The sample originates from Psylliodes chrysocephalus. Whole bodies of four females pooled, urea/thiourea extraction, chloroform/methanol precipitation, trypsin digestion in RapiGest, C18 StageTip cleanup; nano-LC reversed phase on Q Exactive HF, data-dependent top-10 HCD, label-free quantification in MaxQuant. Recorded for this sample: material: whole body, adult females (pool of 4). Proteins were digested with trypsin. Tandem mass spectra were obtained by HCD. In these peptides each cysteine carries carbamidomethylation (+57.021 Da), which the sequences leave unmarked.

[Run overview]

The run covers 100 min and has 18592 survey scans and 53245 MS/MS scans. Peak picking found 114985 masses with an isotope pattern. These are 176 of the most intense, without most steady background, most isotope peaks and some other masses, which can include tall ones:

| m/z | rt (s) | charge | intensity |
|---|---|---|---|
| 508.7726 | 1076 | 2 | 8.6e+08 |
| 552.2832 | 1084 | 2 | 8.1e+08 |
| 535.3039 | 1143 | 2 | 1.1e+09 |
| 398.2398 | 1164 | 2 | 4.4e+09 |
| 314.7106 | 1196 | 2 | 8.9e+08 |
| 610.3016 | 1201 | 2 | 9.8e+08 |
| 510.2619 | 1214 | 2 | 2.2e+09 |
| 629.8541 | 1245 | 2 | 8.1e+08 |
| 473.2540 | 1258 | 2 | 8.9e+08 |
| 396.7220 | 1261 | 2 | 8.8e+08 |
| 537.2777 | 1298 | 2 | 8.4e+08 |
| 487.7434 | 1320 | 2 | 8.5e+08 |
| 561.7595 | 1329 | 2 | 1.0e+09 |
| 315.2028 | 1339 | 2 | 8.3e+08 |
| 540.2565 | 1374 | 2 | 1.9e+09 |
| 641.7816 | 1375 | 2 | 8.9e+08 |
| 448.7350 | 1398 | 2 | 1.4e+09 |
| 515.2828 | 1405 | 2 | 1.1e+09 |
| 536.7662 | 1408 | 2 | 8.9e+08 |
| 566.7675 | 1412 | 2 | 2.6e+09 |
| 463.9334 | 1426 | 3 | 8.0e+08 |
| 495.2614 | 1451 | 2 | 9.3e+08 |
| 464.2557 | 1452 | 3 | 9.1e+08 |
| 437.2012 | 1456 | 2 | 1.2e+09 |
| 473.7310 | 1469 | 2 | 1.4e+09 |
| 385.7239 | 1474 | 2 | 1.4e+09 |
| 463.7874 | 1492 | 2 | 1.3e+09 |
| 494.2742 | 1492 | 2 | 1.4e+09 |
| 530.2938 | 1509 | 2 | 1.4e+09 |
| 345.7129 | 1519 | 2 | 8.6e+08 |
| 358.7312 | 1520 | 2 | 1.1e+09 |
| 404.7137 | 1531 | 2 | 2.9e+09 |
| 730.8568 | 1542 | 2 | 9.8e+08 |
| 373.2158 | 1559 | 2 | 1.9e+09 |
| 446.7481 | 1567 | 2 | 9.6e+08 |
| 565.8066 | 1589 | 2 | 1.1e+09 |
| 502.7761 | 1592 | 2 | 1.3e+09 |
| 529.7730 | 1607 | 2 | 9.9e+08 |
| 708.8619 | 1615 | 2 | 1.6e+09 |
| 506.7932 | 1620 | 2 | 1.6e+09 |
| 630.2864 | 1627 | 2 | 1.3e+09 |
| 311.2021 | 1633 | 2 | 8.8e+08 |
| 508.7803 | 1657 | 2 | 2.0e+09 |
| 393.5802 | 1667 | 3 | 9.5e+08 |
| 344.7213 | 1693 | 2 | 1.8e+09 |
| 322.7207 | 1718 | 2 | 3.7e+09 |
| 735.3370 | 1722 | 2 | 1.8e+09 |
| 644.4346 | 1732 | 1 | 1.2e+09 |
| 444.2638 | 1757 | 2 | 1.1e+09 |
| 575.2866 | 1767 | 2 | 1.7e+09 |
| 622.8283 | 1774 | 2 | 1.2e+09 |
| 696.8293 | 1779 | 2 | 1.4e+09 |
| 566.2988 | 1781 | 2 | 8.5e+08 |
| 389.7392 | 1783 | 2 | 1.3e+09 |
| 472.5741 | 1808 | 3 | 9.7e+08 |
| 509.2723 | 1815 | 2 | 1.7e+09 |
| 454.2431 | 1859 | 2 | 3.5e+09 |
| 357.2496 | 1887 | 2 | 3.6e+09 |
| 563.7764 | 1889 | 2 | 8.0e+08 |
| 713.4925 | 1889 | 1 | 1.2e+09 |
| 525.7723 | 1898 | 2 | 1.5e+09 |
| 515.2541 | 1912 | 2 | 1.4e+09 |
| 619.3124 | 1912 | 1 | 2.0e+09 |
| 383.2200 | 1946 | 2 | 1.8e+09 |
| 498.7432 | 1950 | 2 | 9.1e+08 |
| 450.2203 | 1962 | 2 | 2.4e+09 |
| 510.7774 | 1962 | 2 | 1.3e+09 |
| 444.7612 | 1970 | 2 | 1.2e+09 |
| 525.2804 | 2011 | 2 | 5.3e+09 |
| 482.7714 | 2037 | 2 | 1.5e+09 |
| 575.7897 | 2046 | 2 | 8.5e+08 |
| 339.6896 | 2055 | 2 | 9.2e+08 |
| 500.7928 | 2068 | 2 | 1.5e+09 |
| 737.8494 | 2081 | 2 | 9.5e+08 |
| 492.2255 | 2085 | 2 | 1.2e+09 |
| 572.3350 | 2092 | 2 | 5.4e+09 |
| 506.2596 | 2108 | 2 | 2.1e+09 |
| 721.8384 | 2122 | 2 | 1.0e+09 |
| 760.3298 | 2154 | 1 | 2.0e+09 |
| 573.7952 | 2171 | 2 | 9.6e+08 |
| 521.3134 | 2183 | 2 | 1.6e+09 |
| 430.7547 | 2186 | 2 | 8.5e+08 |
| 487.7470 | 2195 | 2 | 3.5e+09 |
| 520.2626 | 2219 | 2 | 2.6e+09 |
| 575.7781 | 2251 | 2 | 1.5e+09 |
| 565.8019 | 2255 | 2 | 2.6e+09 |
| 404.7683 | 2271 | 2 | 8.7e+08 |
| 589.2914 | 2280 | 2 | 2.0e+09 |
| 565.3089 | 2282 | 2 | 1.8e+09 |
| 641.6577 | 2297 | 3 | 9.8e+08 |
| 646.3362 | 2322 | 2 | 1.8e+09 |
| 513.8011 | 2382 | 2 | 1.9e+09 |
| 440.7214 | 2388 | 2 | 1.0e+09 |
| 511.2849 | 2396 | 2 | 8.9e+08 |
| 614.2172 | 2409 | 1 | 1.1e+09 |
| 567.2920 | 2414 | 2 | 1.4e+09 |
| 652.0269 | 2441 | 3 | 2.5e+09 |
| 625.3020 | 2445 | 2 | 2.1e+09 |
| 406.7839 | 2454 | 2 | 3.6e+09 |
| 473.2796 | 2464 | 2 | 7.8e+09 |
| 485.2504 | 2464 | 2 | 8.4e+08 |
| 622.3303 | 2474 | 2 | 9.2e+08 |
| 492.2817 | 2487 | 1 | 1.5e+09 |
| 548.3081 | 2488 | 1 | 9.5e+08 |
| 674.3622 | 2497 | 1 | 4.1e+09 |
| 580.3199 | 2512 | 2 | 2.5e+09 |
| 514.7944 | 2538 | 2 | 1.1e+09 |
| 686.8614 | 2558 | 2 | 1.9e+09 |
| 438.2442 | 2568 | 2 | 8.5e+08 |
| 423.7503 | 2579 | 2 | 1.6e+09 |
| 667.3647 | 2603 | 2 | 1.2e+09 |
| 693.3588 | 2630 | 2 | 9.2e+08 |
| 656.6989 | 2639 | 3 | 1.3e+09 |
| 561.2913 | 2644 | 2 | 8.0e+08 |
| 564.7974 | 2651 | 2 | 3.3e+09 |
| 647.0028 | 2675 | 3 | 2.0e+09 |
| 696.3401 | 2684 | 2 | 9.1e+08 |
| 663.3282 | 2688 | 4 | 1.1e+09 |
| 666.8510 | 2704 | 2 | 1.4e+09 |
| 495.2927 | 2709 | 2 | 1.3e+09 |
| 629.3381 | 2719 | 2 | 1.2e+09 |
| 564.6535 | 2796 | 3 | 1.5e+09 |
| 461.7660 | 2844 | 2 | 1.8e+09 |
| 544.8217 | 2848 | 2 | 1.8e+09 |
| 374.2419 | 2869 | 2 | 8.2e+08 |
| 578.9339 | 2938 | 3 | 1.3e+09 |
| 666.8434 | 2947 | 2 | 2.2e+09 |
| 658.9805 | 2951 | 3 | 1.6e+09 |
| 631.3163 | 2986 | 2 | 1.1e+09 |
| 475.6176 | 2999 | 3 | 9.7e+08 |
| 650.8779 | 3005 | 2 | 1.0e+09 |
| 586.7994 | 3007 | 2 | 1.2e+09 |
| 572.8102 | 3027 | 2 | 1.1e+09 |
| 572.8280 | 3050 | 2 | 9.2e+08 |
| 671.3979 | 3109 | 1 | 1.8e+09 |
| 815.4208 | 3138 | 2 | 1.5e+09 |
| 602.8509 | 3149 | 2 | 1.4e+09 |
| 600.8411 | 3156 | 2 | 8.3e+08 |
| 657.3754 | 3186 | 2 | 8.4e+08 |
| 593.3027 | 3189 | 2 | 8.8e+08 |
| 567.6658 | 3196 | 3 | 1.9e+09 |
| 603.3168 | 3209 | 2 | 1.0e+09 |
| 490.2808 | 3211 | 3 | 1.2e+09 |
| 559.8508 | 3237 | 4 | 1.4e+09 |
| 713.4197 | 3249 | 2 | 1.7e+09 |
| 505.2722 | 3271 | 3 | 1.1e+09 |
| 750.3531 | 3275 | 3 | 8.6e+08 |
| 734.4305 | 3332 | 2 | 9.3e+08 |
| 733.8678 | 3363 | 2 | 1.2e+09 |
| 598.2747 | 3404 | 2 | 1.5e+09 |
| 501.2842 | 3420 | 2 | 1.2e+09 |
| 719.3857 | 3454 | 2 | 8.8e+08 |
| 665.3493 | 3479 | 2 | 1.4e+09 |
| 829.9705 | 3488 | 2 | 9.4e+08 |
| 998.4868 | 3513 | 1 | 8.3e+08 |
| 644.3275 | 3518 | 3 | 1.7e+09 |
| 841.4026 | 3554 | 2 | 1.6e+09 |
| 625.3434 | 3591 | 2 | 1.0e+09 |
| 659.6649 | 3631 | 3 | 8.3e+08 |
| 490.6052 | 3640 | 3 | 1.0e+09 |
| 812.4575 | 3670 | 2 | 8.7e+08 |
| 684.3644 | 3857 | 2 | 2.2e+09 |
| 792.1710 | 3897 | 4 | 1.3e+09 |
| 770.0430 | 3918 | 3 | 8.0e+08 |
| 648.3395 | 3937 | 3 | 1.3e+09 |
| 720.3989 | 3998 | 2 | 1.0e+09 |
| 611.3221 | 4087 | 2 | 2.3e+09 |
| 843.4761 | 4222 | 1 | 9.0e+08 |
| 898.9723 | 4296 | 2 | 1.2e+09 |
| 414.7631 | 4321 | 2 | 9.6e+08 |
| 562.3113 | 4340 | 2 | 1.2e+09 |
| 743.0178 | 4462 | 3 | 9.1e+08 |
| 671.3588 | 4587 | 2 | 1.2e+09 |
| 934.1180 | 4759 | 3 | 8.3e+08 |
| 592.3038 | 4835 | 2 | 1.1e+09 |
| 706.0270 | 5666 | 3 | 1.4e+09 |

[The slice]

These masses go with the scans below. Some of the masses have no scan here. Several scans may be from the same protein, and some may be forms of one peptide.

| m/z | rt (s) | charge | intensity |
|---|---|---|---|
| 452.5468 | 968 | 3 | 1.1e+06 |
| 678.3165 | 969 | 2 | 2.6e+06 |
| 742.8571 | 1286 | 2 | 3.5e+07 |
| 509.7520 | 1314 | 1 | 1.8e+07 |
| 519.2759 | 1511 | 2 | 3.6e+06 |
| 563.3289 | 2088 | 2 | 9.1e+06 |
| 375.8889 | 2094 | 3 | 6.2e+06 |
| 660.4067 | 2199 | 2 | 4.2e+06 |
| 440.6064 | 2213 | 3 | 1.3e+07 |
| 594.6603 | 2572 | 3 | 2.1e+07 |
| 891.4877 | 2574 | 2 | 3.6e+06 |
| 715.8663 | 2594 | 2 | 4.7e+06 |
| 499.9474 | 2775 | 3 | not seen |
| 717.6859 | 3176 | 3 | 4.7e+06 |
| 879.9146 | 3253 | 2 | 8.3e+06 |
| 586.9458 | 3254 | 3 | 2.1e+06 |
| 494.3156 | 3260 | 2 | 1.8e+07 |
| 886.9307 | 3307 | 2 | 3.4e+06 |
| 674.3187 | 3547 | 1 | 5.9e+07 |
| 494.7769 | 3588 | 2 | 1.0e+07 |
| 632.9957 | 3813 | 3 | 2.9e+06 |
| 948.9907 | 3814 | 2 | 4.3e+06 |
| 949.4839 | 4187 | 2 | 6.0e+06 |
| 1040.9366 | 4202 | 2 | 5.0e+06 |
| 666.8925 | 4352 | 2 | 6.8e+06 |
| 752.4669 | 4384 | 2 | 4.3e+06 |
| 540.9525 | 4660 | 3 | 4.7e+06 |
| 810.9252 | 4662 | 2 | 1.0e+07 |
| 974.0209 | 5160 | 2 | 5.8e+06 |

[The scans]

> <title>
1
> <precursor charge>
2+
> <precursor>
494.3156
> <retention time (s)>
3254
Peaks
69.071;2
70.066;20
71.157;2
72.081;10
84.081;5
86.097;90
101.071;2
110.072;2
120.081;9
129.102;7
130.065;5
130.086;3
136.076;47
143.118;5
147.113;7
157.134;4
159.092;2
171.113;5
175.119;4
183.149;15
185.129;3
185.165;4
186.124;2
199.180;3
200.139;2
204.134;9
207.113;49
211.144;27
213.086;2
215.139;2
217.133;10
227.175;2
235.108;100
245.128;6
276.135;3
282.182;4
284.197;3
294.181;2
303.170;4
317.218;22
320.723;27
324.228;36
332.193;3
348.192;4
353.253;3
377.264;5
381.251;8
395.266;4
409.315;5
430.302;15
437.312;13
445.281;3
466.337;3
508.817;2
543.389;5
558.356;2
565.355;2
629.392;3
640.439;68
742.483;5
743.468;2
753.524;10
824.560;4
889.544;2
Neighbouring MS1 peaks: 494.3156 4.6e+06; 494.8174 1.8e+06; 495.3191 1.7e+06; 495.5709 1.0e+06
Ranking:
- YAIPIIIGK | confident
From: RNA helicase (PSYICH_LOCUS380, A0A9P0CH53)
Peaks accounted for: immonium P = 70.066; immonium K-NH3 = 84.081; immonium L/I = 86.097; y(1)-H2O = 129.102; y(1)-NH3 = 130.086; immonium Y = 136.076; IG-CO internal = 143.118; y(1) = 147.113; AI-CO internal = 157.134; IG internal = 171.113; IP-CO internal = 183.149; AI internal = 185.129; y(2)-H2O = 186.124; II-CO internal = 199.180; y(2) = 204.134; a(2) = 207.113; IP internal = 211.144; II internal = 227.175; b(2) = 235.108; AIP internal = 282.182; IIG internal = 284.197; y(3) = 317.218; y(6) 2+ = 320.723; IPI internal = 324.228; b(3) = 348.192; y(7) 2+ = 377.264; AIPI internal = 395.266; y(4) = 430.302; IPII internal = 437.312; y(5) = 543.389; y(6) = 640.439; y(7) = 753.524; y(8) = 824.560

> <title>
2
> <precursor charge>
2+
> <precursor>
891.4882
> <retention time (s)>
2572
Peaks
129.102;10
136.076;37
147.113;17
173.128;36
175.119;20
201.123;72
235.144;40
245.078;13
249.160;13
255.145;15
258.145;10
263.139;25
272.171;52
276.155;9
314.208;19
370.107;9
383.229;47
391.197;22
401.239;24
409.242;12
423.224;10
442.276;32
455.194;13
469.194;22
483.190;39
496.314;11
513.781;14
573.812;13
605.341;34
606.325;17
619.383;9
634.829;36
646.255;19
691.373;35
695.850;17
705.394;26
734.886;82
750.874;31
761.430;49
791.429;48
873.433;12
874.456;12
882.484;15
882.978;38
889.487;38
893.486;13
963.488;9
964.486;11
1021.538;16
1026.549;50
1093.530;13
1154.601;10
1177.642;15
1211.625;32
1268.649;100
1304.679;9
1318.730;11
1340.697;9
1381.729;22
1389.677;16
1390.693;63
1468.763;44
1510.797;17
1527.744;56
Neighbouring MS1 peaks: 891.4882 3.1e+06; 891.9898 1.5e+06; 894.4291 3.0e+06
Ranking:
- SLISLGGQHQGVYGLPR | confident
From: Palmitoyl-protein thioesterase 1 (PSYICH_LOCUS6217, A0A9P0CUP5)
Peaks accounted for: immonium Y = 136.076; a(2) = 173.128; y(1) = 175.119; b(2) = 201.123; VY-CO internal = 235.144; y(2)-NH3 = 255.145; SLG internal = 258.145; VY internal = 263.139; y(2) = 272.171; b(3) = 314.208; b(4)-H2O = 383.229; b(4) = 401.239; y(4) = 442.276; b(5)-H2O = 496.314; y(9) 2+ = 513.781; y(5) = 605.341; y(11) 2+ = 606.325; y(12) 2+ = 634.829; y(13) 2+ = 691.373; y(14) 2+ = 734.886; y(7) = 761.430; y(15) 2+ = 791.429; precursor-H2O 2+ = 882.484; precursor-NH3 2+ = 882.978; y(8) = 889.487; b(9) = 893.486; b(10) = 1021.538; y(9) = 1026.549; y(10) = 1154.601; b(12) = 1177.642; y(11) = 1211.625; y(12) = 1268.649; b(13) = 1340.697; y(13) = 1381.729; y(14) = 1468.763; b(15) = 1510.797

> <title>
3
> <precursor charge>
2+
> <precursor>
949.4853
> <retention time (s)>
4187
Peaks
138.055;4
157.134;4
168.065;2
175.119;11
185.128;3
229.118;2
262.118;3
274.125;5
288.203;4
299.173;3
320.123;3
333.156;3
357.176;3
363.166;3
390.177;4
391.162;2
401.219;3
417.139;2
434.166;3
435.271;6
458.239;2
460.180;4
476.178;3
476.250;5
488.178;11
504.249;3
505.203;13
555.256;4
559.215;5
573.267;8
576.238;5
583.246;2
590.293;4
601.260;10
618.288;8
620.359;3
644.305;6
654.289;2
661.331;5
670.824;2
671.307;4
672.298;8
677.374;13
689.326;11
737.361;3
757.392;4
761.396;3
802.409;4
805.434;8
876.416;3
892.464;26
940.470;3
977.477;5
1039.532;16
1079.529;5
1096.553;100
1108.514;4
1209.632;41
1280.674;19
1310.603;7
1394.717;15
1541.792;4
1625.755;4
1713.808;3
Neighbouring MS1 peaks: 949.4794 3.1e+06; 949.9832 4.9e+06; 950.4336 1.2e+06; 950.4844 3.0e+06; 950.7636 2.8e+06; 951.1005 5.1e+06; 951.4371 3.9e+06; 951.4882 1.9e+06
Ranking:
- LAN[Deamidated]GFNAIGFSQGGQFLR | fairly confident
From: Palmitoyl-protein thioesterase 1 (PSYICH_LOCUS6217, A0A9P0CUP5)
Peaks accounted for: a(2) = 157.134; y(1) = 175.119; b(2) = 185.128; FN internal = 262.118; y(2) = 288.203; NAI internal = 299.173; N[Deamidated]GF internal = 320.123; FNA internal = 333.156; b(4) = 357.176; FSQ internal = 363.166; GFNA internal = 390.177; AN[Deamidated]GF internal = 391.162; N[Deamidated]GFN internal = 434.166; y(3) = 435.271; a(5) = 476.250; b(5) = 504.249; a(6) = 590.293; b(6)-NH3 = 601.260; b(6) = 618.288; a(7) = 661.331; b(7)-NH3 = 672.298; y(6) = 677.374; b(7) = 689.326; b(8) = 802.409; y(7) = 805.434; y(8) = 892.464; precursor-H2O 2+ = 940.470; y(9) = 1039.532; y(10)-NH3 = 1079.529; y(10) = 1096.553; y(11) = 1209.632; y(12) = 1280.674; y(13) = 1394.717; y(14) = 1541.792

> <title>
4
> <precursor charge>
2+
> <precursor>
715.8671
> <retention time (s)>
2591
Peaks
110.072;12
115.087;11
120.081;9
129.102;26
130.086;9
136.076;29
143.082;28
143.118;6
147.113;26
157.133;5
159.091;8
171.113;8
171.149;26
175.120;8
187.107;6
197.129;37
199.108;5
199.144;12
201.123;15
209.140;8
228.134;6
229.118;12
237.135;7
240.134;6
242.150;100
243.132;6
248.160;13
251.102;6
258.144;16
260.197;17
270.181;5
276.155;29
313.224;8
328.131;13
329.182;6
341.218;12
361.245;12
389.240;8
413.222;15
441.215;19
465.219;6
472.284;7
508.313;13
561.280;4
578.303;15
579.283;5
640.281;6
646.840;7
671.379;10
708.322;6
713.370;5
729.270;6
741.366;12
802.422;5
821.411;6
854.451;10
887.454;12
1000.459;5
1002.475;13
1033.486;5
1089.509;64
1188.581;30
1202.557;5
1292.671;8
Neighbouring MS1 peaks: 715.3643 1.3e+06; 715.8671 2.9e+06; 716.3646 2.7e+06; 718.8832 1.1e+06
Ranking:
- AAVVSDSEYFLTK selected as M+1 | confident
From: Signal transducer and activator of transcription (PSYICH_LOCUS9537, A0A9P0CTA4)
Peaks accounted for: a(2) = 115.087; immonium F = 120.081; y(1)-H2O = 129.102; y(1)-NH3 = 130.086; immonium Y = 136.076; b(2) = 143.082; AV-CO internal = 143.118; y(1) = 147.113; AV internal = 171.113; VV-CO internal = 171.149; VS internal = 187.107; VV internal = 199.144; b(3) = 242.150; y(2) = 248.160; AVV internal = 270.181; a(4) = 313.224; b(4) = 341.218; y(3) = 361.245; y(4) = 508.313; y(5) = 671.379; y(7) = 887.454; y(8) = 1002.475; y(9) = 1089.509; y(10) = 1188.581

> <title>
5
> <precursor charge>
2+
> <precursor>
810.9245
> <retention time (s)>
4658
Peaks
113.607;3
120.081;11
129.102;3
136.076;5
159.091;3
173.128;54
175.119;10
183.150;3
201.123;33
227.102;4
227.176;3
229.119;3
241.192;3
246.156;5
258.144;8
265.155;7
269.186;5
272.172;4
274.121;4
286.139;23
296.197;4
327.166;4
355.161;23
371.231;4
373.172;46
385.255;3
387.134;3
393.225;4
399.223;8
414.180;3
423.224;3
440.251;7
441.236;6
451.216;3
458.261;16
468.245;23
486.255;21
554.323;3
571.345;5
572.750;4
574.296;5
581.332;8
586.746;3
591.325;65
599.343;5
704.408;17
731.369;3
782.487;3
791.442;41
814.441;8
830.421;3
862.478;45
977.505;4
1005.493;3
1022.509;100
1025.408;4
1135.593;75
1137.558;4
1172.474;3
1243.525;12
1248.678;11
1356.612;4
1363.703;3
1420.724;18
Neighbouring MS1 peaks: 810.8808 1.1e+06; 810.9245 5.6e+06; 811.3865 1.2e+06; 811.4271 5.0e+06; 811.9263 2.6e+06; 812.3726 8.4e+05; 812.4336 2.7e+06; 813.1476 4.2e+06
Ranking:
- SIGDILCASLPTFAR | confident
From: Saposin B-type domain-containing protein (PSYICH_LOCUS3014, A0A9P0G8F9)
Peaks accounted for: immonium F = 120.081; a(2) = 173.128; y(1) = 175.119; b(2) = 201.123; IL internal = 227.176; DI internal = 229.119; y(2) = 246.156; b(3) = 258.144; LC internal = 274.121; IGD internal = 286.139; b(4)-H2O = 355.161; b(4) = 373.172; y(3) = 393.225; IGDI internal = 399.223; a(5) = 458.261; b(5)-H2O = 468.245; b(5) = 486.255; a(6) = 571.345; y(5)-NH3 = 574.296; b(6)-H2O = 581.332; y(5) = 591.325; b(6) = 599.343; y(6) = 704.408; y(7) = 791.442; y(8) = 862.478; y(9) = 1022.509; y(10) = 1135.593; y(11) = 1248.678; y(12) = 1363.703; y(13) = 1420.724

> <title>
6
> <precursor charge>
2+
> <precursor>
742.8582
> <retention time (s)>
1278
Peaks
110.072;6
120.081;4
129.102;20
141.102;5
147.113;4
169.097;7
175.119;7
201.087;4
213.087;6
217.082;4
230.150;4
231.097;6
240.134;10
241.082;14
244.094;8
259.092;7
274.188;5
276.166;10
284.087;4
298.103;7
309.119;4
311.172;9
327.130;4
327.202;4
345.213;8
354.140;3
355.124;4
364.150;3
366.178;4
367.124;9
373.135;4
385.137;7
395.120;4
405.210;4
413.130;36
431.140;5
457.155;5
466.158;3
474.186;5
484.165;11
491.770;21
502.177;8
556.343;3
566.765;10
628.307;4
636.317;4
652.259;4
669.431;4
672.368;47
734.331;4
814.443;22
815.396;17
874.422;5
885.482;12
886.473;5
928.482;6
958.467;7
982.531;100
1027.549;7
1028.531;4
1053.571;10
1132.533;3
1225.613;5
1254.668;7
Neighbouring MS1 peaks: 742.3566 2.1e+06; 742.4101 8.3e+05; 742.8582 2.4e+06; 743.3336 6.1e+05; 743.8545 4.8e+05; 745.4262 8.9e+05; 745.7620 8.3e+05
Ranking: unassigned

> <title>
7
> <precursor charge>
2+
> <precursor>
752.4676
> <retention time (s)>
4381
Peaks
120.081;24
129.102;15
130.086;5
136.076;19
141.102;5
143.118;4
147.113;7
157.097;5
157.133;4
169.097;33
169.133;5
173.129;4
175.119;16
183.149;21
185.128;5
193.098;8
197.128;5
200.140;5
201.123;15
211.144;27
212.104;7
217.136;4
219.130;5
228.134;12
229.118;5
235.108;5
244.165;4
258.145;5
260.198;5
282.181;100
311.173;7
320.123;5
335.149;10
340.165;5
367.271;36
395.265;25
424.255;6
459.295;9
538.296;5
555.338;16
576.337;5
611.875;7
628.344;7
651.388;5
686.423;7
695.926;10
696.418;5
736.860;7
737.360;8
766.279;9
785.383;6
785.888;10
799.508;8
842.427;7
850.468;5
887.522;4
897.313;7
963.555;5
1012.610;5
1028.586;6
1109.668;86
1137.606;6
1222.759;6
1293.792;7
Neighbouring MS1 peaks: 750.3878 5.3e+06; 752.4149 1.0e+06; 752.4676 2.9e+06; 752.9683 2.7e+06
Ranking:
- LPALPNVINIAQLK | confident
From: DRBM domain-containing protein (PSYICH_LOCUS4179, A0A9P0CGT5)
Peaks accounted for: y(1)-H2O = 129.102; y(1)-NH3 = 130.086; PA-CO internal = 141.102; y(1) = 147.113; AL-CO internal = 157.133; PA internal = 169.097; a(2) = 183.149; AL internal = 185.128; IN-CO internal = 200.140; b(2) = 211.144; PN internal = 212.104; IN internal = 228.134; y(2) = 260.198; b(3) = 282.181; PNV internal = 311.173; a(4) = 367.271; b(4) = 395.265; LPNV internal = 424.255; y(4) = 459.295; PNVIN internal = 538.296; y(10) 2+ = 555.338; y(11) 2+ = 611.875; PNVINI internal = 651.388; y(6) = 686.423; y(13) 2+ = 695.926; y(7) = 799.508; y(9) = 1012.610; y(10) = 1109.668; y(11) = 1222.759; y(12) = 1293.792

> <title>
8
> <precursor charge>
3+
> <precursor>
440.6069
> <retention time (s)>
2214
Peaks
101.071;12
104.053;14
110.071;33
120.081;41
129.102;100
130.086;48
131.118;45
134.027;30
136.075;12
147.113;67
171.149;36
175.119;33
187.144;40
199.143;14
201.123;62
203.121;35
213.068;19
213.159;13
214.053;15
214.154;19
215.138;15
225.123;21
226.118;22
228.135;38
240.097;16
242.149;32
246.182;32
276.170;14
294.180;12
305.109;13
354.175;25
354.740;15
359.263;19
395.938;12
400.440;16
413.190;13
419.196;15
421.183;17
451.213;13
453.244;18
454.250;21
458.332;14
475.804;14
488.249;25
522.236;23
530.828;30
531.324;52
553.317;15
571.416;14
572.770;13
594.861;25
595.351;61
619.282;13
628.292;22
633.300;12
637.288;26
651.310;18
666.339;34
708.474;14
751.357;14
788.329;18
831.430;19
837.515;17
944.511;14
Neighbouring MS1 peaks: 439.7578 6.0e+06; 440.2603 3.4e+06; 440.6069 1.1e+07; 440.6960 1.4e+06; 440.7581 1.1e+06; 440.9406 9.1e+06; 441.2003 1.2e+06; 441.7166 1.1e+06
Ranking:
- LQQLEHLVLVK | confident
From: Palmitoyl-protein thioesterase 1 (PSYICH_LOCUS6217, A0A9P0CUP5)
Peaks accounted for: immonium Q = 101.071; immonium H = 110.071; y(1)-H2O = 129.102; y(1)-NH3 = 130.086; y(1) = 147.113; a(2) = 214.154; b(2)-NH3 = 225.123; b(2) = 242.149; y(2) = 246.182; y(6) 2+ = 354.740; y(3) = 359.263; y(4) = 458.332; y(8) 2+ = 475.804; y(9)-H2O 2+ = 530.828; y(9)-NH3 2+ = 531.324; y(5) = 571.416; y(10)-H2O 2+ = 594.861; y(10)-NH3 2+ = 595.351; y(6) = 708.474; y(7) = 837.515; b(8)-NH3 = 944.511

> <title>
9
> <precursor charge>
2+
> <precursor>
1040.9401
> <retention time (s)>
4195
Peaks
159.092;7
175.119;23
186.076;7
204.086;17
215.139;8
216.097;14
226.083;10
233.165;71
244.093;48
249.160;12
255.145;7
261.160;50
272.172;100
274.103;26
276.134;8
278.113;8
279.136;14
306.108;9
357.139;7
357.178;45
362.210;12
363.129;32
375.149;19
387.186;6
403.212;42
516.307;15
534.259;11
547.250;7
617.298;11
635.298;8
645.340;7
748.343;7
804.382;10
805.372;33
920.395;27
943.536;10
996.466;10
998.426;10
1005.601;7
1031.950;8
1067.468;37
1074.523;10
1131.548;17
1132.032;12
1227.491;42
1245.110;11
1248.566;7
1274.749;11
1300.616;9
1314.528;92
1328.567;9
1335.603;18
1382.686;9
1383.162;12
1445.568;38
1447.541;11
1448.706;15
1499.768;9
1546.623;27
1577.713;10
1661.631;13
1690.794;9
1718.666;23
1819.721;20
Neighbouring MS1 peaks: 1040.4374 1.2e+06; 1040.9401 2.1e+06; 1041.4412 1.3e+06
Ranking:
- FLTGDTMSCFDCELMPR selected as M+1 | confident
From: CLIC N-terminal domain-containing protein (PSYICH_LOCUS9145, A0A9P0CY72)
Peaks accounted for: y(1) = 175.119; LT internal = 215.139; a(2) = 233.165; y(2)-NH3 = 255.145; b(2) = 261.160; y(2) = 272.172; TGD internal = 274.103; b(3) = 362.210; TGDT internal = 375.149; LTGD internal = 387.186; y(3) = 403.212; b(5) = 534.259; b(6)-H2O = 617.298; b(6) = 635.298; y(5) = 645.340; b(7)-H2O = 748.343; y(6) = 805.372; y(7) = 920.395; y(8) = 1067.468; y(9) = 1227.491; y(10) = 1314.528; y(11) = 1445.568; y(12) = 1546.623; y(13) = 1661.631; y(14) = 1718.666; y(15) = 1819.721

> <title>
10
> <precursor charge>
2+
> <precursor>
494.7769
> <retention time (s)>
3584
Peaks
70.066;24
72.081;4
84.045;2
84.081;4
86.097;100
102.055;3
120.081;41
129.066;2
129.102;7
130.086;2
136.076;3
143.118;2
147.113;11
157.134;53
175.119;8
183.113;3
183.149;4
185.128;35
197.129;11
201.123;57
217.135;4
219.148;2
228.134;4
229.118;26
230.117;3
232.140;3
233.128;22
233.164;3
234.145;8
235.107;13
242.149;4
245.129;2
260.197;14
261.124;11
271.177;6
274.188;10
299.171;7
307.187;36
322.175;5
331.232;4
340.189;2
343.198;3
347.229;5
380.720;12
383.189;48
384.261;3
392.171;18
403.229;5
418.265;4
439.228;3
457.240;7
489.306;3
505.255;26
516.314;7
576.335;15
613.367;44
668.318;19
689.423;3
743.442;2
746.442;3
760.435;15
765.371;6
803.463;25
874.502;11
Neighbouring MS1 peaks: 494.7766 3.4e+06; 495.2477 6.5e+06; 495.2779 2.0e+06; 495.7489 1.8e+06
Ranking:
- DIFPIEVR | confident
From: Signal transducer and activator of transcription (PSYICH_LOCUS9537, A0A9P0CTA4)
Peaks accounted for: immonium P = 70.066; immonium V = 72.081; immonium E-H2O = 84.045; immonium L/I = 86.097; immonium E = 102.055; immonium F = 120.081; y(1) = 175.119; a(2) = 201.123; FP-CO internal = 217.135; b(2) = 229.118; FP internal = 245.129; y(2) = 274.188; y(5) 2+ = 307.187; PIE-H2O internal = 322.175; PIE internal = 340.189; y(6) 2+ = 380.720; y(3) = 403.229; y(4) = 516.314; y(5) = 613.367; y(6) = 760.435

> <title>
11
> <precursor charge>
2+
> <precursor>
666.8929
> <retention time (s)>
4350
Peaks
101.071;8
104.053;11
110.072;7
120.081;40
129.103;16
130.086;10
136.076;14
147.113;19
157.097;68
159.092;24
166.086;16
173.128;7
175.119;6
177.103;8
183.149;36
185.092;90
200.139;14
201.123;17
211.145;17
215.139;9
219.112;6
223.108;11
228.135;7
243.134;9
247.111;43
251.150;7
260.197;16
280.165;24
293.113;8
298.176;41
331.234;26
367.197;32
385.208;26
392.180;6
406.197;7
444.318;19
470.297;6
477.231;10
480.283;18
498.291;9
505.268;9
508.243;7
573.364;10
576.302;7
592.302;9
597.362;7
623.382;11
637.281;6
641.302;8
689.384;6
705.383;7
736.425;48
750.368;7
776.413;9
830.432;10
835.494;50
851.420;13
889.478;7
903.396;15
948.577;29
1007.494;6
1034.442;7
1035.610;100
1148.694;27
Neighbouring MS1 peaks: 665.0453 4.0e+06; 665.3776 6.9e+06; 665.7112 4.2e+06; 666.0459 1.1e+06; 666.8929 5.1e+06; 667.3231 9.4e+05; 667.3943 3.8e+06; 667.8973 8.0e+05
Ranking:
- SPISLVYEIALK | confident
From: DRBM domain-containing protein (PSYICH_LOCUS4179, A0A9P0CGT5)
Peaks accounted for: y(1)-H2O = 129.103; y(1)-NH3 = 130.086; immonium Y = 136.076; y(1) = 147.113; a(2) = 157.097; IS-CO internal = 173.128; PI-CO internal = 183.149; b(2) = 185.092; IS internal = 201.123; PI internal = 211.145; EI-CO internal = 215.139; EI internal = 243.134; y(2) = 260.197; b(3)-H2O = 280.165; YE internal = 293.113; b(3) = 298.176; y(3) = 331.234; b(4)-H2O = 367.197; b(4) = 385.208; VYE internal = 392.180; YEI internal = 406.197; y(4) = 444.318; a(5) = 470.297; YEIA internal = 477.231; b(5)-H2O = 480.283; b(5) = 498.291; LVYE internal = 505.268; y(5) = 573.364; b(6) = 597.362; y(11) 2+ = 623.382; y(6) = 736.425; y(7) = 835.494; y(8) = 948.577; y(9) = 1035.610; y(10) = 1148.694

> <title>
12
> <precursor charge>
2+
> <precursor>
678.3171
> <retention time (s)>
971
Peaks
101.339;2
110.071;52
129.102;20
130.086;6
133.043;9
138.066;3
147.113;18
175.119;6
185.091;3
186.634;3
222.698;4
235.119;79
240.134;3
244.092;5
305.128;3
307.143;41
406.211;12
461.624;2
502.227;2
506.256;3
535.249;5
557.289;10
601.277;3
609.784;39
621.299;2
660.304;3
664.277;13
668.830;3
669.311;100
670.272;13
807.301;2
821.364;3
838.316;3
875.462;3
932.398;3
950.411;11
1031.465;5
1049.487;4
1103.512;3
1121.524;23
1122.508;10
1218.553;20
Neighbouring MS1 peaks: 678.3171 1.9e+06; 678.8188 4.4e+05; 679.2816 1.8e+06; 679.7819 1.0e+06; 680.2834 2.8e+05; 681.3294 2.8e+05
Ranking:
- HPSEQIEEVCK | confident
From: Palmitoyl-protein thioesterase 1 (PSYICH_LOCUS6217, A0A9P0CUP5)
Peaks accounted for: immonium H = 110.071; y(1)-H2O = 129.102; y(1)-NH3 = 130.086; immonium C(cam) = 133.043; y(1) = 147.113; PS internal = 185.091; b(2) = 235.119; y(2) = 307.143; y(3) = 406.211; y(4) = 535.249; y(10)-NH3 2+ = 601.277; y(10) 2+ = 609.784; precursor-H2O 2+ = 669.311; b(7) = 821.364; b(8)-H2O = 932.398; b(8) = 950.411; b(9)-H2O = 1031.465; b(9) = 1049.487; y(9)-H2O = 1103.512; y(9) = 1121.524; y(10) = 1218.553

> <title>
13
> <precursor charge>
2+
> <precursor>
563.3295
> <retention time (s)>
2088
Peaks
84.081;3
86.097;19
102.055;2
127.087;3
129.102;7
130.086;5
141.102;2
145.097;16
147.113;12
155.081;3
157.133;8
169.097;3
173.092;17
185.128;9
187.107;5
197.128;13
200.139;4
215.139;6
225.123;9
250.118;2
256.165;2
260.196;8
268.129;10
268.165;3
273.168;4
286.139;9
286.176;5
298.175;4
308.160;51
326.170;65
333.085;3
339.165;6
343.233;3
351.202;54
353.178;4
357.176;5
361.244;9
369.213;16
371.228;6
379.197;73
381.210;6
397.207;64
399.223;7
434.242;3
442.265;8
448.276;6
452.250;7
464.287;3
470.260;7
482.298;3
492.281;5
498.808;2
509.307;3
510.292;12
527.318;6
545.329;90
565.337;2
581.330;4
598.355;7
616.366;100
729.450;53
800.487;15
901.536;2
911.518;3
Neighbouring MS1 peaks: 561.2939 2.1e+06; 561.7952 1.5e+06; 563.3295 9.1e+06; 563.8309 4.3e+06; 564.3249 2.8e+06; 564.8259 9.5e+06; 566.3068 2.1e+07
Ranking:
- TPTPINEILK | tentative
From: CCHC-type domain-containing protein (PSYICH_LOCUS7400, A0A9P0CUY5), if the peptide is right
Peaks accounted for: immonium K-NH3 = 84.081; immonium L/I = 86.097; immonium E = 102.055; y(1)-H2O = 129.102; y(1)-NH3 = 130.086; y(1) = 147.113; y(2) = 260.196; INE-H2O internal = 339.165; INE internal = 357.176; a(4) = 369.213; b(4)-H2O = 379.197; b(4) = 397.207; INEI internal = 470.260; a(5) = 482.298; b(5)-H2O = 492.281; b(5) = 510.292; y(5)-H2O = 598.355; y(5) = 616.366; y(6) = 729.450

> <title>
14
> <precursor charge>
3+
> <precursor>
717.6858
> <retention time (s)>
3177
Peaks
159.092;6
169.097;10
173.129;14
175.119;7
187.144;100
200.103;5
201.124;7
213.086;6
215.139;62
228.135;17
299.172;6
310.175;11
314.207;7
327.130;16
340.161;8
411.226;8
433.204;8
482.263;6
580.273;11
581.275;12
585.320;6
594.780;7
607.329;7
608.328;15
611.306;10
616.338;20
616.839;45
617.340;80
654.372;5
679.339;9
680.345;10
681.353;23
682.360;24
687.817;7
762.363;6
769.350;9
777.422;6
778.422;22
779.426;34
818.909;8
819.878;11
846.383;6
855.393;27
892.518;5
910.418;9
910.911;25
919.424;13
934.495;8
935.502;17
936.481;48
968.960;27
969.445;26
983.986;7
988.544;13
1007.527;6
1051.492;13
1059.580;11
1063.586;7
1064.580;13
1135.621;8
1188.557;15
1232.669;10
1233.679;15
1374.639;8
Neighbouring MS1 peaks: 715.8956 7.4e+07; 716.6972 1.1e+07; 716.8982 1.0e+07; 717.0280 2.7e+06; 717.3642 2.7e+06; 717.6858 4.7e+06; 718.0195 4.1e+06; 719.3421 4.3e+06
Ranking:
- TLVQATYWHDPLDEATYK | confident
From: Palmitoyl-protein thioesterase 1 (PSYICH_LOCUS6217, A0A9P0CUP5)
Peaks accounted for: immonium W = 159.092; a(2) = 187.144; QA internal = 200.103; DP internal = 213.086; b(2) = 215.139; VQ internal = 228.135; VQA internal = 299.172; y(2) = 310.175; b(3) = 314.207; y(3) = 411.226; y(4) = 482.263; y(10) 2+ = 594.780; y(5) = 611.306; y(11) 2+ = 687.817; b(13)-NH3 2+ = 762.363; y(12) 2+ = 769.350; b(7) = 777.422; y(13) 2+ = 819.878; y(14)-H2O 2+ = 846.383; y(14) 2+ = 855.393; y(15)-H2O 2+ = 910.418; y(15)-NH3 2+ = 910.911; y(15) 2+ = 919.424; y(8) = 936.481; y(16) 2+ = 968.960; y(9) = 1051.492; y(10) = 1188.557; y(11) = 1374.639

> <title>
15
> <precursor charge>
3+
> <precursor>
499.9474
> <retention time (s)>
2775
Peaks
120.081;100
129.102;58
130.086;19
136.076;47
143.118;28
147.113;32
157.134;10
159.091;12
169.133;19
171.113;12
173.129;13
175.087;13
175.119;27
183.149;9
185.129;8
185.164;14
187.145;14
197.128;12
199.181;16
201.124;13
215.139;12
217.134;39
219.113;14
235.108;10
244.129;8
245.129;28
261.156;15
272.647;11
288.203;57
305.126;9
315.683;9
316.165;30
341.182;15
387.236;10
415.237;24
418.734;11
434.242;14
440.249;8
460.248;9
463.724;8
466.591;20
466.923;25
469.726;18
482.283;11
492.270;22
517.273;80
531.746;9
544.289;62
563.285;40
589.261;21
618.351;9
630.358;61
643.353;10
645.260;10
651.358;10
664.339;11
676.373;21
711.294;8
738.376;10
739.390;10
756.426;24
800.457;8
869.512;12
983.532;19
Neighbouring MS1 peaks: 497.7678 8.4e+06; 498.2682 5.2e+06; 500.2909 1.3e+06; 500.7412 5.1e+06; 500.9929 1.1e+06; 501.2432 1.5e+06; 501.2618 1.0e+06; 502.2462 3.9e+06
Ranking:
- VPFAVPDKVPWNK selected as M+1 | confident
From: Signal transducer and activator of transcription (PSYICH_LOCUS9537, A0A9P0CTA4)
Peaks accounted for: immonium F = 120.081; y(1)-H2O = 129.102; y(1)-NH3 = 130.086; y(1) = 147.113; immonium W = 159.091; a(2) = 169.133; b(2) = 197.128; y(2)-NH3 = 244.129; y(2) = 261.156; y(4) 2+ = 272.647; PFA internal = 316.165; PDK internal = 341.182; b(4) = 415.237; b(8)-H2O 2+ = 418.734; y(11) 3+ = 434.242; VPDK internal = 440.249; y(12) 3+ = 466.591; y(12) 3+ M+1 = 466.923; y(8) 2+ = 492.270; y(4) = 544.289; y(5) = 643.353; y(8) = 983.532

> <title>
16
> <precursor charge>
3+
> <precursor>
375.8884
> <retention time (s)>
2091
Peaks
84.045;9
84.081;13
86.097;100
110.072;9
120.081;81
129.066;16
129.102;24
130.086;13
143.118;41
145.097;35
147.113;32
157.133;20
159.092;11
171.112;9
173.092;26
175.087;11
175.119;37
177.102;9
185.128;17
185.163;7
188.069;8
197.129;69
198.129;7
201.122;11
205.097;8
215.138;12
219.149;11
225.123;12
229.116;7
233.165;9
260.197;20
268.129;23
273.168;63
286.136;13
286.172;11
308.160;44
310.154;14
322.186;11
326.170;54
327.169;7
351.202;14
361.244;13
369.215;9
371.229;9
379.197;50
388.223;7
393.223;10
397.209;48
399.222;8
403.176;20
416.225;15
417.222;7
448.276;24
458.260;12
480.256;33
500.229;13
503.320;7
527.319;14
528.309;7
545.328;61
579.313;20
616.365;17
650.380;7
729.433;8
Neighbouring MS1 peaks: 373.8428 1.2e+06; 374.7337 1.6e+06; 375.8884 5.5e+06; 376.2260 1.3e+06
Ranking:
- TPTPINEILK | leaning
From: CCHC-type domain-containing protein (PSYICH_LOCUS7400, A0A9P0CUY5), if the peptide is right
Peaks accounted for: immonium E-H2O = 84.045; immonium K-NH3 = 84.081; immonium L/I = 86.097; y(1)-H2O = 129.102; y(1)-NH3 = 130.086; y(1) = 147.113; a(2) = 171.112; y(2) = 260.197; a(4) = 369.215; b(4)-H2O = 379.197; b(4) = 397.209; y(5) = 616.365
Further peaks fit a co-eluting peptide: MRDPFSAFR/3 at m/z 376.19, with y(1) = 175.119; y(2) = 322.186; y(3) = 393.223; b(3) = 403.176; y(4) = 480.256; b(4) = 500.229

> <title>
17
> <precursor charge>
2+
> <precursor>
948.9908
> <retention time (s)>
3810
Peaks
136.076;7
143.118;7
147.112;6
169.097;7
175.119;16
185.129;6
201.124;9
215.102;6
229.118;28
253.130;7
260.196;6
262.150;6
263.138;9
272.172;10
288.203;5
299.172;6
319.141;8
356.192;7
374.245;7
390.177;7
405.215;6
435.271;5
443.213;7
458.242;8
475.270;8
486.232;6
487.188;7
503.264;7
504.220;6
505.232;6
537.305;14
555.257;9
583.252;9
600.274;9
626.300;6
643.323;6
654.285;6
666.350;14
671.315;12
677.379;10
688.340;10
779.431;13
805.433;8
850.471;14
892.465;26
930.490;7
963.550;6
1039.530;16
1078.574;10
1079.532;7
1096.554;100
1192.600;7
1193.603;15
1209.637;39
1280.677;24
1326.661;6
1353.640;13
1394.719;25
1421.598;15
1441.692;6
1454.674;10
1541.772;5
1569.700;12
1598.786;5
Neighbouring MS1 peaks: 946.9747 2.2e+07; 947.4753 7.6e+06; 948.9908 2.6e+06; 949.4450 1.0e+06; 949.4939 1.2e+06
Against scan 3, this peptide measures about 0.99 Da lighter. Shared peaks include scan 3's y(6), y(7), y(8), y(9), y(10), y(11), y(12) and y(13). Moved by the same mass: that scan's b(4) to 356.192, b(5) to 503.264, b(7) to 688.340.
Ranking:
- LANGFNAIGFSQGGQFLR | confident
From: Palmitoyl-protein thioesterase 1 (PSYICH_LOCUS6217, A0A9P0CUP5)
Peaks accounted for: y(1) = 175.119; b(2) = 185.129; y(2) = 288.203; b(3) = 299.172; NGF internal = 319.141; b(4) = 356.192; ANGF internal = 390.177; IGFS internal = 405.215; y(3) = 435.271; a(5) = 475.270; b(5)-NH3 = 486.232; b(5) = 503.264; b(6)-NH3 = 600.274; b(7)-NH3 = 671.315; y(6) = 677.379; b(7) = 688.340; y(7) = 805.433; y(8) = 892.465; y(9) = 1039.530; y(10)-NH3 = 1079.532; y(10) = 1096.554; y(11)-NH3 = 1192.600; y(11) = 1209.637; y(12) = 1280.677; y(13) = 1394.719

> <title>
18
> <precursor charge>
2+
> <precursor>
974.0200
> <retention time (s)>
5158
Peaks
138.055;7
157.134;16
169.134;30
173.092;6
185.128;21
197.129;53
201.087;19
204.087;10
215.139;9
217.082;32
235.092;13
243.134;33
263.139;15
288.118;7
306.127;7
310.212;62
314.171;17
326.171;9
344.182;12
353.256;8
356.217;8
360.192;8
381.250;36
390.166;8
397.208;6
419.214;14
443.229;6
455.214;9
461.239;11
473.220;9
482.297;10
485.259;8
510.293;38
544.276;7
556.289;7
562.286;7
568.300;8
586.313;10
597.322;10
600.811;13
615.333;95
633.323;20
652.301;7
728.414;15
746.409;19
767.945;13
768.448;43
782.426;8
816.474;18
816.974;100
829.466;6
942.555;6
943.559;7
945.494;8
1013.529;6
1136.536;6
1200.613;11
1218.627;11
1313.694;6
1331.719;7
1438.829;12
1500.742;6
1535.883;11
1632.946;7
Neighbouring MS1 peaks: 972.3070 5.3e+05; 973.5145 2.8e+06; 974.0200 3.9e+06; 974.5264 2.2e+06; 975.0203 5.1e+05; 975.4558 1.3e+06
Ranking:
- IELETPVYTTAIPVLAES selected as M+1 | confident
From: CLIC N-terminal domain-containing protein (PSYICH_LOCUS9145, A0A9P0CY72)
Peaks accounted for: a(2) = 215.139; y(2)-H2O = 217.082; y(2) = 235.092; b(2) = 243.134; y(3)-H2O = 288.118; y(3) = 306.127; IPV internal = 310.212; LAE internal = 314.171; LET-H2O internal = 326.171; LET internal = 344.182; b(3) = 356.217; PVY internal = 360.192; AIPV internal = 381.250; y(4) = 419.214; TPVY internal = 461.239; ELET internal = 473.220; b(4) = 485.259; PVLAE internal = 510.293; PVYTT internal = 562.286; b(5)-H2O = 568.300; b(5) = 586.313; y(6)-H2O = 597.322; y(6) = 615.333; PVYTTA internal = 633.323; y(7) = 728.414; b(7) = 782.426; b(8) = 945.494; b(11)-H2O = 1200.613; b(11) = 1218.627; b(12)-H2O = 1313.694; b(12) = 1331.719

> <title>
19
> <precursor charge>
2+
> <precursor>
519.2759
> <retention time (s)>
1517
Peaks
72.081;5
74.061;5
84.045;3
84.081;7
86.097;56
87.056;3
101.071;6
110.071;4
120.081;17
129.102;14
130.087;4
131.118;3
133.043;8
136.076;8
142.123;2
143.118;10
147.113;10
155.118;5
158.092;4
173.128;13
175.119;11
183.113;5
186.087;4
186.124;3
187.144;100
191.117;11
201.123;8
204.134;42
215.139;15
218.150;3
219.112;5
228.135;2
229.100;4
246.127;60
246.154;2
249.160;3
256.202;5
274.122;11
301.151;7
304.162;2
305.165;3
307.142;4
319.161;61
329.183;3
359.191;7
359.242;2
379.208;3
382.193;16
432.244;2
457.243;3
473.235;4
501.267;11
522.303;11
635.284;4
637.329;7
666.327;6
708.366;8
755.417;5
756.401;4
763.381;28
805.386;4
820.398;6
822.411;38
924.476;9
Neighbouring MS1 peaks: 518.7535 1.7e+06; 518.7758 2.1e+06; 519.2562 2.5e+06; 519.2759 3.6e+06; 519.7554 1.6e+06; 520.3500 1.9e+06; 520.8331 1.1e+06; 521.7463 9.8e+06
Ranking:
- TINADYIAR selected as M+1 | confident
From: Palmitoyl-protein thioesterase 1 (PSYICH_LOCUS6217, A0A9P0CUP5)
Peaks accounted for: a(1) = 74.061; immonium L/I = 86.097; immonium N = 87.056; immonium Y = 136.076; y(1)-NH3 = 158.092; y(1) = 175.119; a(2) = 187.144; b(2) = 215.139; y(2) = 246.154; b(3) = 329.183; y(3) = 359.242; y(4) = 522.303; y(5) = 637.329; y(6) = 708.366; y(7)-NH3 = 805.386; y(7) = 822.411

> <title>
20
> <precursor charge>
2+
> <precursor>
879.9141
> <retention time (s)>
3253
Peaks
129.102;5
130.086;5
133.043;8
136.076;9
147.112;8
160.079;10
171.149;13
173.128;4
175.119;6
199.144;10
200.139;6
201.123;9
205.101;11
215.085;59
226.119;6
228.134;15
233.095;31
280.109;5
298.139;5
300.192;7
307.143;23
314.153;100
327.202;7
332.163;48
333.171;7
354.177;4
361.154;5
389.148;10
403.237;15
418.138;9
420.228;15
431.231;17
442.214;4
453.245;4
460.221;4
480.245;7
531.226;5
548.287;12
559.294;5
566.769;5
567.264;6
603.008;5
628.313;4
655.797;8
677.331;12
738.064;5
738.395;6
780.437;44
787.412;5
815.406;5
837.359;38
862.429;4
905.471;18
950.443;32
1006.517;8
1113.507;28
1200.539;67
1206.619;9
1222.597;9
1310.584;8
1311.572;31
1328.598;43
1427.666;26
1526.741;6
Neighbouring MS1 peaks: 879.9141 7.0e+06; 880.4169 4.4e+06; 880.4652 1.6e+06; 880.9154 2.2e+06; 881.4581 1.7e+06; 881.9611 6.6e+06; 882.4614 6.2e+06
Ranking:
- IDCFSETPSQIFGEK selected as M+1 | fairly confident
From: Nucleolar protein 56 (PSYICH_LOCUS4104, A0A9P0CQ90)
Peaks accounted for: y(1)-H2O = 129.102; y(1)-NH3 = 130.086; immonium C(cam) = 133.043; y(1) = 147.112; a(2) = 201.123; a(3) = 361.154; b(3) = 389.148; y(4) = 480.245; y(8) = 905.471; y(9) = 1006.517; y(11) = 1222.597

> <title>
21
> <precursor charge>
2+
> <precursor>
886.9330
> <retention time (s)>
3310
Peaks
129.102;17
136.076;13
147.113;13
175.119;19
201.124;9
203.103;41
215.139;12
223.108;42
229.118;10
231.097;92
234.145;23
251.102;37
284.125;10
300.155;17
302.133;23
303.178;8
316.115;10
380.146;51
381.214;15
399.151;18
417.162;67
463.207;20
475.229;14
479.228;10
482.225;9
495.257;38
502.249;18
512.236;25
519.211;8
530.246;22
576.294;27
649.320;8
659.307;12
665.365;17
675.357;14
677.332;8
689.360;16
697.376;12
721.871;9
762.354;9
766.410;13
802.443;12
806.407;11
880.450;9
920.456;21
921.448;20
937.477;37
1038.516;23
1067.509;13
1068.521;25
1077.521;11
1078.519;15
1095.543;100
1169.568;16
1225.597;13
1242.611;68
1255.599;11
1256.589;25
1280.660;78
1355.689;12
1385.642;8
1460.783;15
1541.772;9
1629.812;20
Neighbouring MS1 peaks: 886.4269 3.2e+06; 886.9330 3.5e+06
Ranking:
- TEADLFGTGNTGINFSK selected as M+1 | confident
From: RNA helicase (PSYICH_LOCUS380, A0A9P0CH53)
Peaks accounted for: y(1)-H2O = 129.102; y(1) = 147.113; DL-CO internal = 201.124; a(2) = 203.103; DL internal = 229.118; b(2) = 231.097; y(2) = 234.145; b(3)-H2O = 284.125; ADL internal = 300.155; b(3) = 302.133; EAD internal = 316.115; y(3) = 381.214; b(4)-H2O = 399.151; b(4) = 417.162; y(4) = 495.257; a(5) = 502.249; b(5)-H2O = 512.236; b(5) = 530.246; b(6)-H2O = 659.307; y(6) = 665.365; y(7) = 766.410; y(8) = 880.450; y(9)-NH3 = 920.456; y(9) = 937.477; y(10) = 1038.516; y(11)-H2O = 1077.521; y(11)-NH3 = 1078.519; y(11) = 1095.543; y(12)-NH3 = 1225.597; y(12) = 1242.611; y(13) = 1355.689; y(15) = 1541.772

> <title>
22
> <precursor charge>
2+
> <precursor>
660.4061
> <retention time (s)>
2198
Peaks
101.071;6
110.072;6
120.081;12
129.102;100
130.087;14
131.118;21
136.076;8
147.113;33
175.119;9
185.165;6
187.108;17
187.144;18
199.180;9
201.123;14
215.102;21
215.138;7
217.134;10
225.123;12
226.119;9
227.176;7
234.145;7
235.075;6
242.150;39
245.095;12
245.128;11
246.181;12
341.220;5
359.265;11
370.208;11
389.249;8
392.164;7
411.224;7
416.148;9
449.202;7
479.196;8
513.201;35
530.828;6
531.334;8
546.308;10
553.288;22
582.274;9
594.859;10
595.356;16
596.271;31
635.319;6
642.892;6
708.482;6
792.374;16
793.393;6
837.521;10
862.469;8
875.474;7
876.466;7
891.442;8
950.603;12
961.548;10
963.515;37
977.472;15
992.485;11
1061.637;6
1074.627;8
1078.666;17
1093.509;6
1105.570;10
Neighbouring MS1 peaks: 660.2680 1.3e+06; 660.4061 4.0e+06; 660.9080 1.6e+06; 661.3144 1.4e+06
The same neutral mass as scan 8, at another charge and at about the same time. The peaks in common include that scan's b(2), y(1), y(2), y(3), y(6) and y(7).
Ranking:
- LQQLEHLVLVK | confident
From: Palmitoyl-protein thioesterase 1 (PSYICH_LOCUS6217, A0A9P0CUP5)
Peaks accounted for: immonium Q = 101.071; immonium H = 110.072; y(1)-H2O = 129.102; y(1)-NH3 = 130.087; y(1) = 147.113; b(2)-NH3 = 225.123; b(2) = 242.150; y(2) = 246.181; y(3) = 359.265; b(3) = 370.208; y(9)-H2O 2+ = 530.828; y(10)-H2O 2+ = 594.859; y(10)-NH3 2+ = 595.356; y(6) = 708.482; y(7) = 837.521; b(7) = 862.469; y(8) = 950.603; b(8) = 961.548; y(9)-NH3 = 1061.637; b(9) = 1074.627; y(9) = 1078.666

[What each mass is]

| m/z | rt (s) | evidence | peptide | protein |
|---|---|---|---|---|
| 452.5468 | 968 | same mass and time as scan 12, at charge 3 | HPSEQIEEVCK | Palmitoyl-protein thioesterase 1 (A0A9P0CUP5) |
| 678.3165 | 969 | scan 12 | HPSEQIEEVCK | Palmitoyl-protein thioesterase 1 (A0A9P0CUP5) |
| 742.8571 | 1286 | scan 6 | no label | - |
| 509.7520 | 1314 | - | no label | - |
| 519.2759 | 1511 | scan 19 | TINADYIAR selected as M+1 | Palmitoyl-protein thioesterase 1 (A0A9P0CUP5) |
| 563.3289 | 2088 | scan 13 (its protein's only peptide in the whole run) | TPTPINEILK (only a guess) | CCHC-type domain-containing protein (A0A9P0CUY5), if the peptide is right (rests on one peptide) |
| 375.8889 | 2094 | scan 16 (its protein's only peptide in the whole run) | TPTPINEILK (uncertain) | CCHC-type domain-containing protein (A0A9P0CUY5), if the peptide is right (rests on one peptide) |
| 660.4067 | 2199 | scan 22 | LQQLEHLVLVK | Palmitoyl-protein thioesterase 1 (A0A9P0CUP5) |
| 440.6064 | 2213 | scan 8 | LQQLEHLVLVK | Palmitoyl-protein thioesterase 1 (A0A9P0CUP5) |
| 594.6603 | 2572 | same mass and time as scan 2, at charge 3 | SLISLGGQHQGVYGLPR | Palmitoyl-protein thioesterase 1 (A0A9P0CUP5) |
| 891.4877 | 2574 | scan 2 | SLISLGGQHQGVYGLPR | Palmitoyl-protein thioesterase 1 (A0A9P0CUP5) |
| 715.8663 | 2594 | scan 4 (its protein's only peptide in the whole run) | AAVVSDSEYFLTK selected as M+1 | Signal transducer and activator of transcription (A0A9P0CTA4) (rests on one peptide) |
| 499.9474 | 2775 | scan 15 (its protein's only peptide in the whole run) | VPFAVPDKVPWNK selected as M+1 | Signal transducer and activator of transcription (A0A9P0CTA4) (rests on one peptide) |
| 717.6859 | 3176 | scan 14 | TLVQATYWHDPLDEATYK | Palmitoyl-protein thioesterase 1 (A0A9P0CUP5) |
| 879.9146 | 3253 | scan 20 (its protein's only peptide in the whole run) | IDCFSETPSQIFGEK selected as M+1 | Nucleolar protein 56 (A0A9P0CQ90) (rests on one peptide) |
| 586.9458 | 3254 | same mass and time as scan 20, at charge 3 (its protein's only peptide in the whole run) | IDCFSETPSQIFGEK selected as M+1 | Nucleolar protein 56 (A0A9P0CQ90) (rests on one peptide) |
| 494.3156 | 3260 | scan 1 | YAIPIIIGK | RNA helicase (A0A9P0CH53) |
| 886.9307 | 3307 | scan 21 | TEADLFGTGNTGINFSK selected as M+1 | RNA helicase (A0A9P0CH53) |
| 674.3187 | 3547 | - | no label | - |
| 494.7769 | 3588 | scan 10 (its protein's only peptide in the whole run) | DIFPIEVR | Signal transducer and activator of transcription (A0A9P0CTA4) (rests on one peptide) |
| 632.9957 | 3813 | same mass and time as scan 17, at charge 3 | LANGFNAIGFSQGGQFLR | Palmitoyl-protein thioesterase 1 (A0A9P0CUP5) |
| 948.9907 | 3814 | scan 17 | LANGFNAIGFSQGGQFLR | Palmitoyl-protein thioesterase 1 (A0A9P0CUP5) |
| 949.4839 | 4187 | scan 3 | LAN[Deamidated]GFNAIGFSQGGQFLR | Palmitoyl-protein thioesterase 1 (A0A9P0CUP5) |
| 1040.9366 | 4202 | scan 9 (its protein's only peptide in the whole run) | FLTGDTMSCFDCELMPR selected as M+1 | CLIC N-terminal domain-containing protein (A0A9P0CY72) (rests on one peptide) |
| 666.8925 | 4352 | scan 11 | SPISLVYEIALK | DRBM domain-containing protein (A0A9P0CGT5) |
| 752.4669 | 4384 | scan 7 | LPALPNVINIAQLK | DRBM domain-containing protein (A0A9P0CGT5) |
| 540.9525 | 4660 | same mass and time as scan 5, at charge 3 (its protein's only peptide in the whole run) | SIGDILCASLPTFAR | Saposin B-type domain-containing protein (A0A9P0G8F9) (rests on one peptide) |
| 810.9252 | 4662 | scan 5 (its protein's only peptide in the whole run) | SIGDILCASLPTFAR | Saposin B-type domain-containing protein (A0A9P0G8F9) (rests on one peptide) |
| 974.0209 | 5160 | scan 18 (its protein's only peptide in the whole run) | IELETPVYTTAIPVLAES selected as M+1 | CLIC N-terminal domain-containing protein (A0A9P0CY72) (rests on one peptide) |

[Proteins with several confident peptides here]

- Scans 1 and 21: 2 peptides of RNA helicase (PSYICH_LOCUS380, A0A9P0CH53). These scans cover residues 211-227 and 274-282 of its 735 residues.
- Scans 2, 3, 8, 12, 14, 17, 19 and 22: 6 peptides of Palmitoyl-protein thioesterase 1 (PSYICH_LOCUS6217, A0A9P0CUP5). These scans cover residues 79-89, 97-114, 127-143, 171-188 and 202-221 of its 302 residues.
- Scans 4, 10 and 15: 3 peptides of Signal transducer and activator of transcription (PSYICH_LOCUS9537, A0A9P0CTA4). These scans cover residues 23-30, 73-85 and 498-510 of its 776 residues.
- Scans 7 and 11: 2 peptides of DRBM domain-containing protein (PSYICH_LOCUS4179, A0A9P0CGT5). These scans cover residues 362-373 and 430-443 of its 737 residues.
- Scans 9 and 18: 2 peptides of CLIC N-terminal domain-containing protein (PSYICH_LOCUS9145, A0A9P0CY72). These scans cover residues 168-184 and 246-263 of its 263 residues.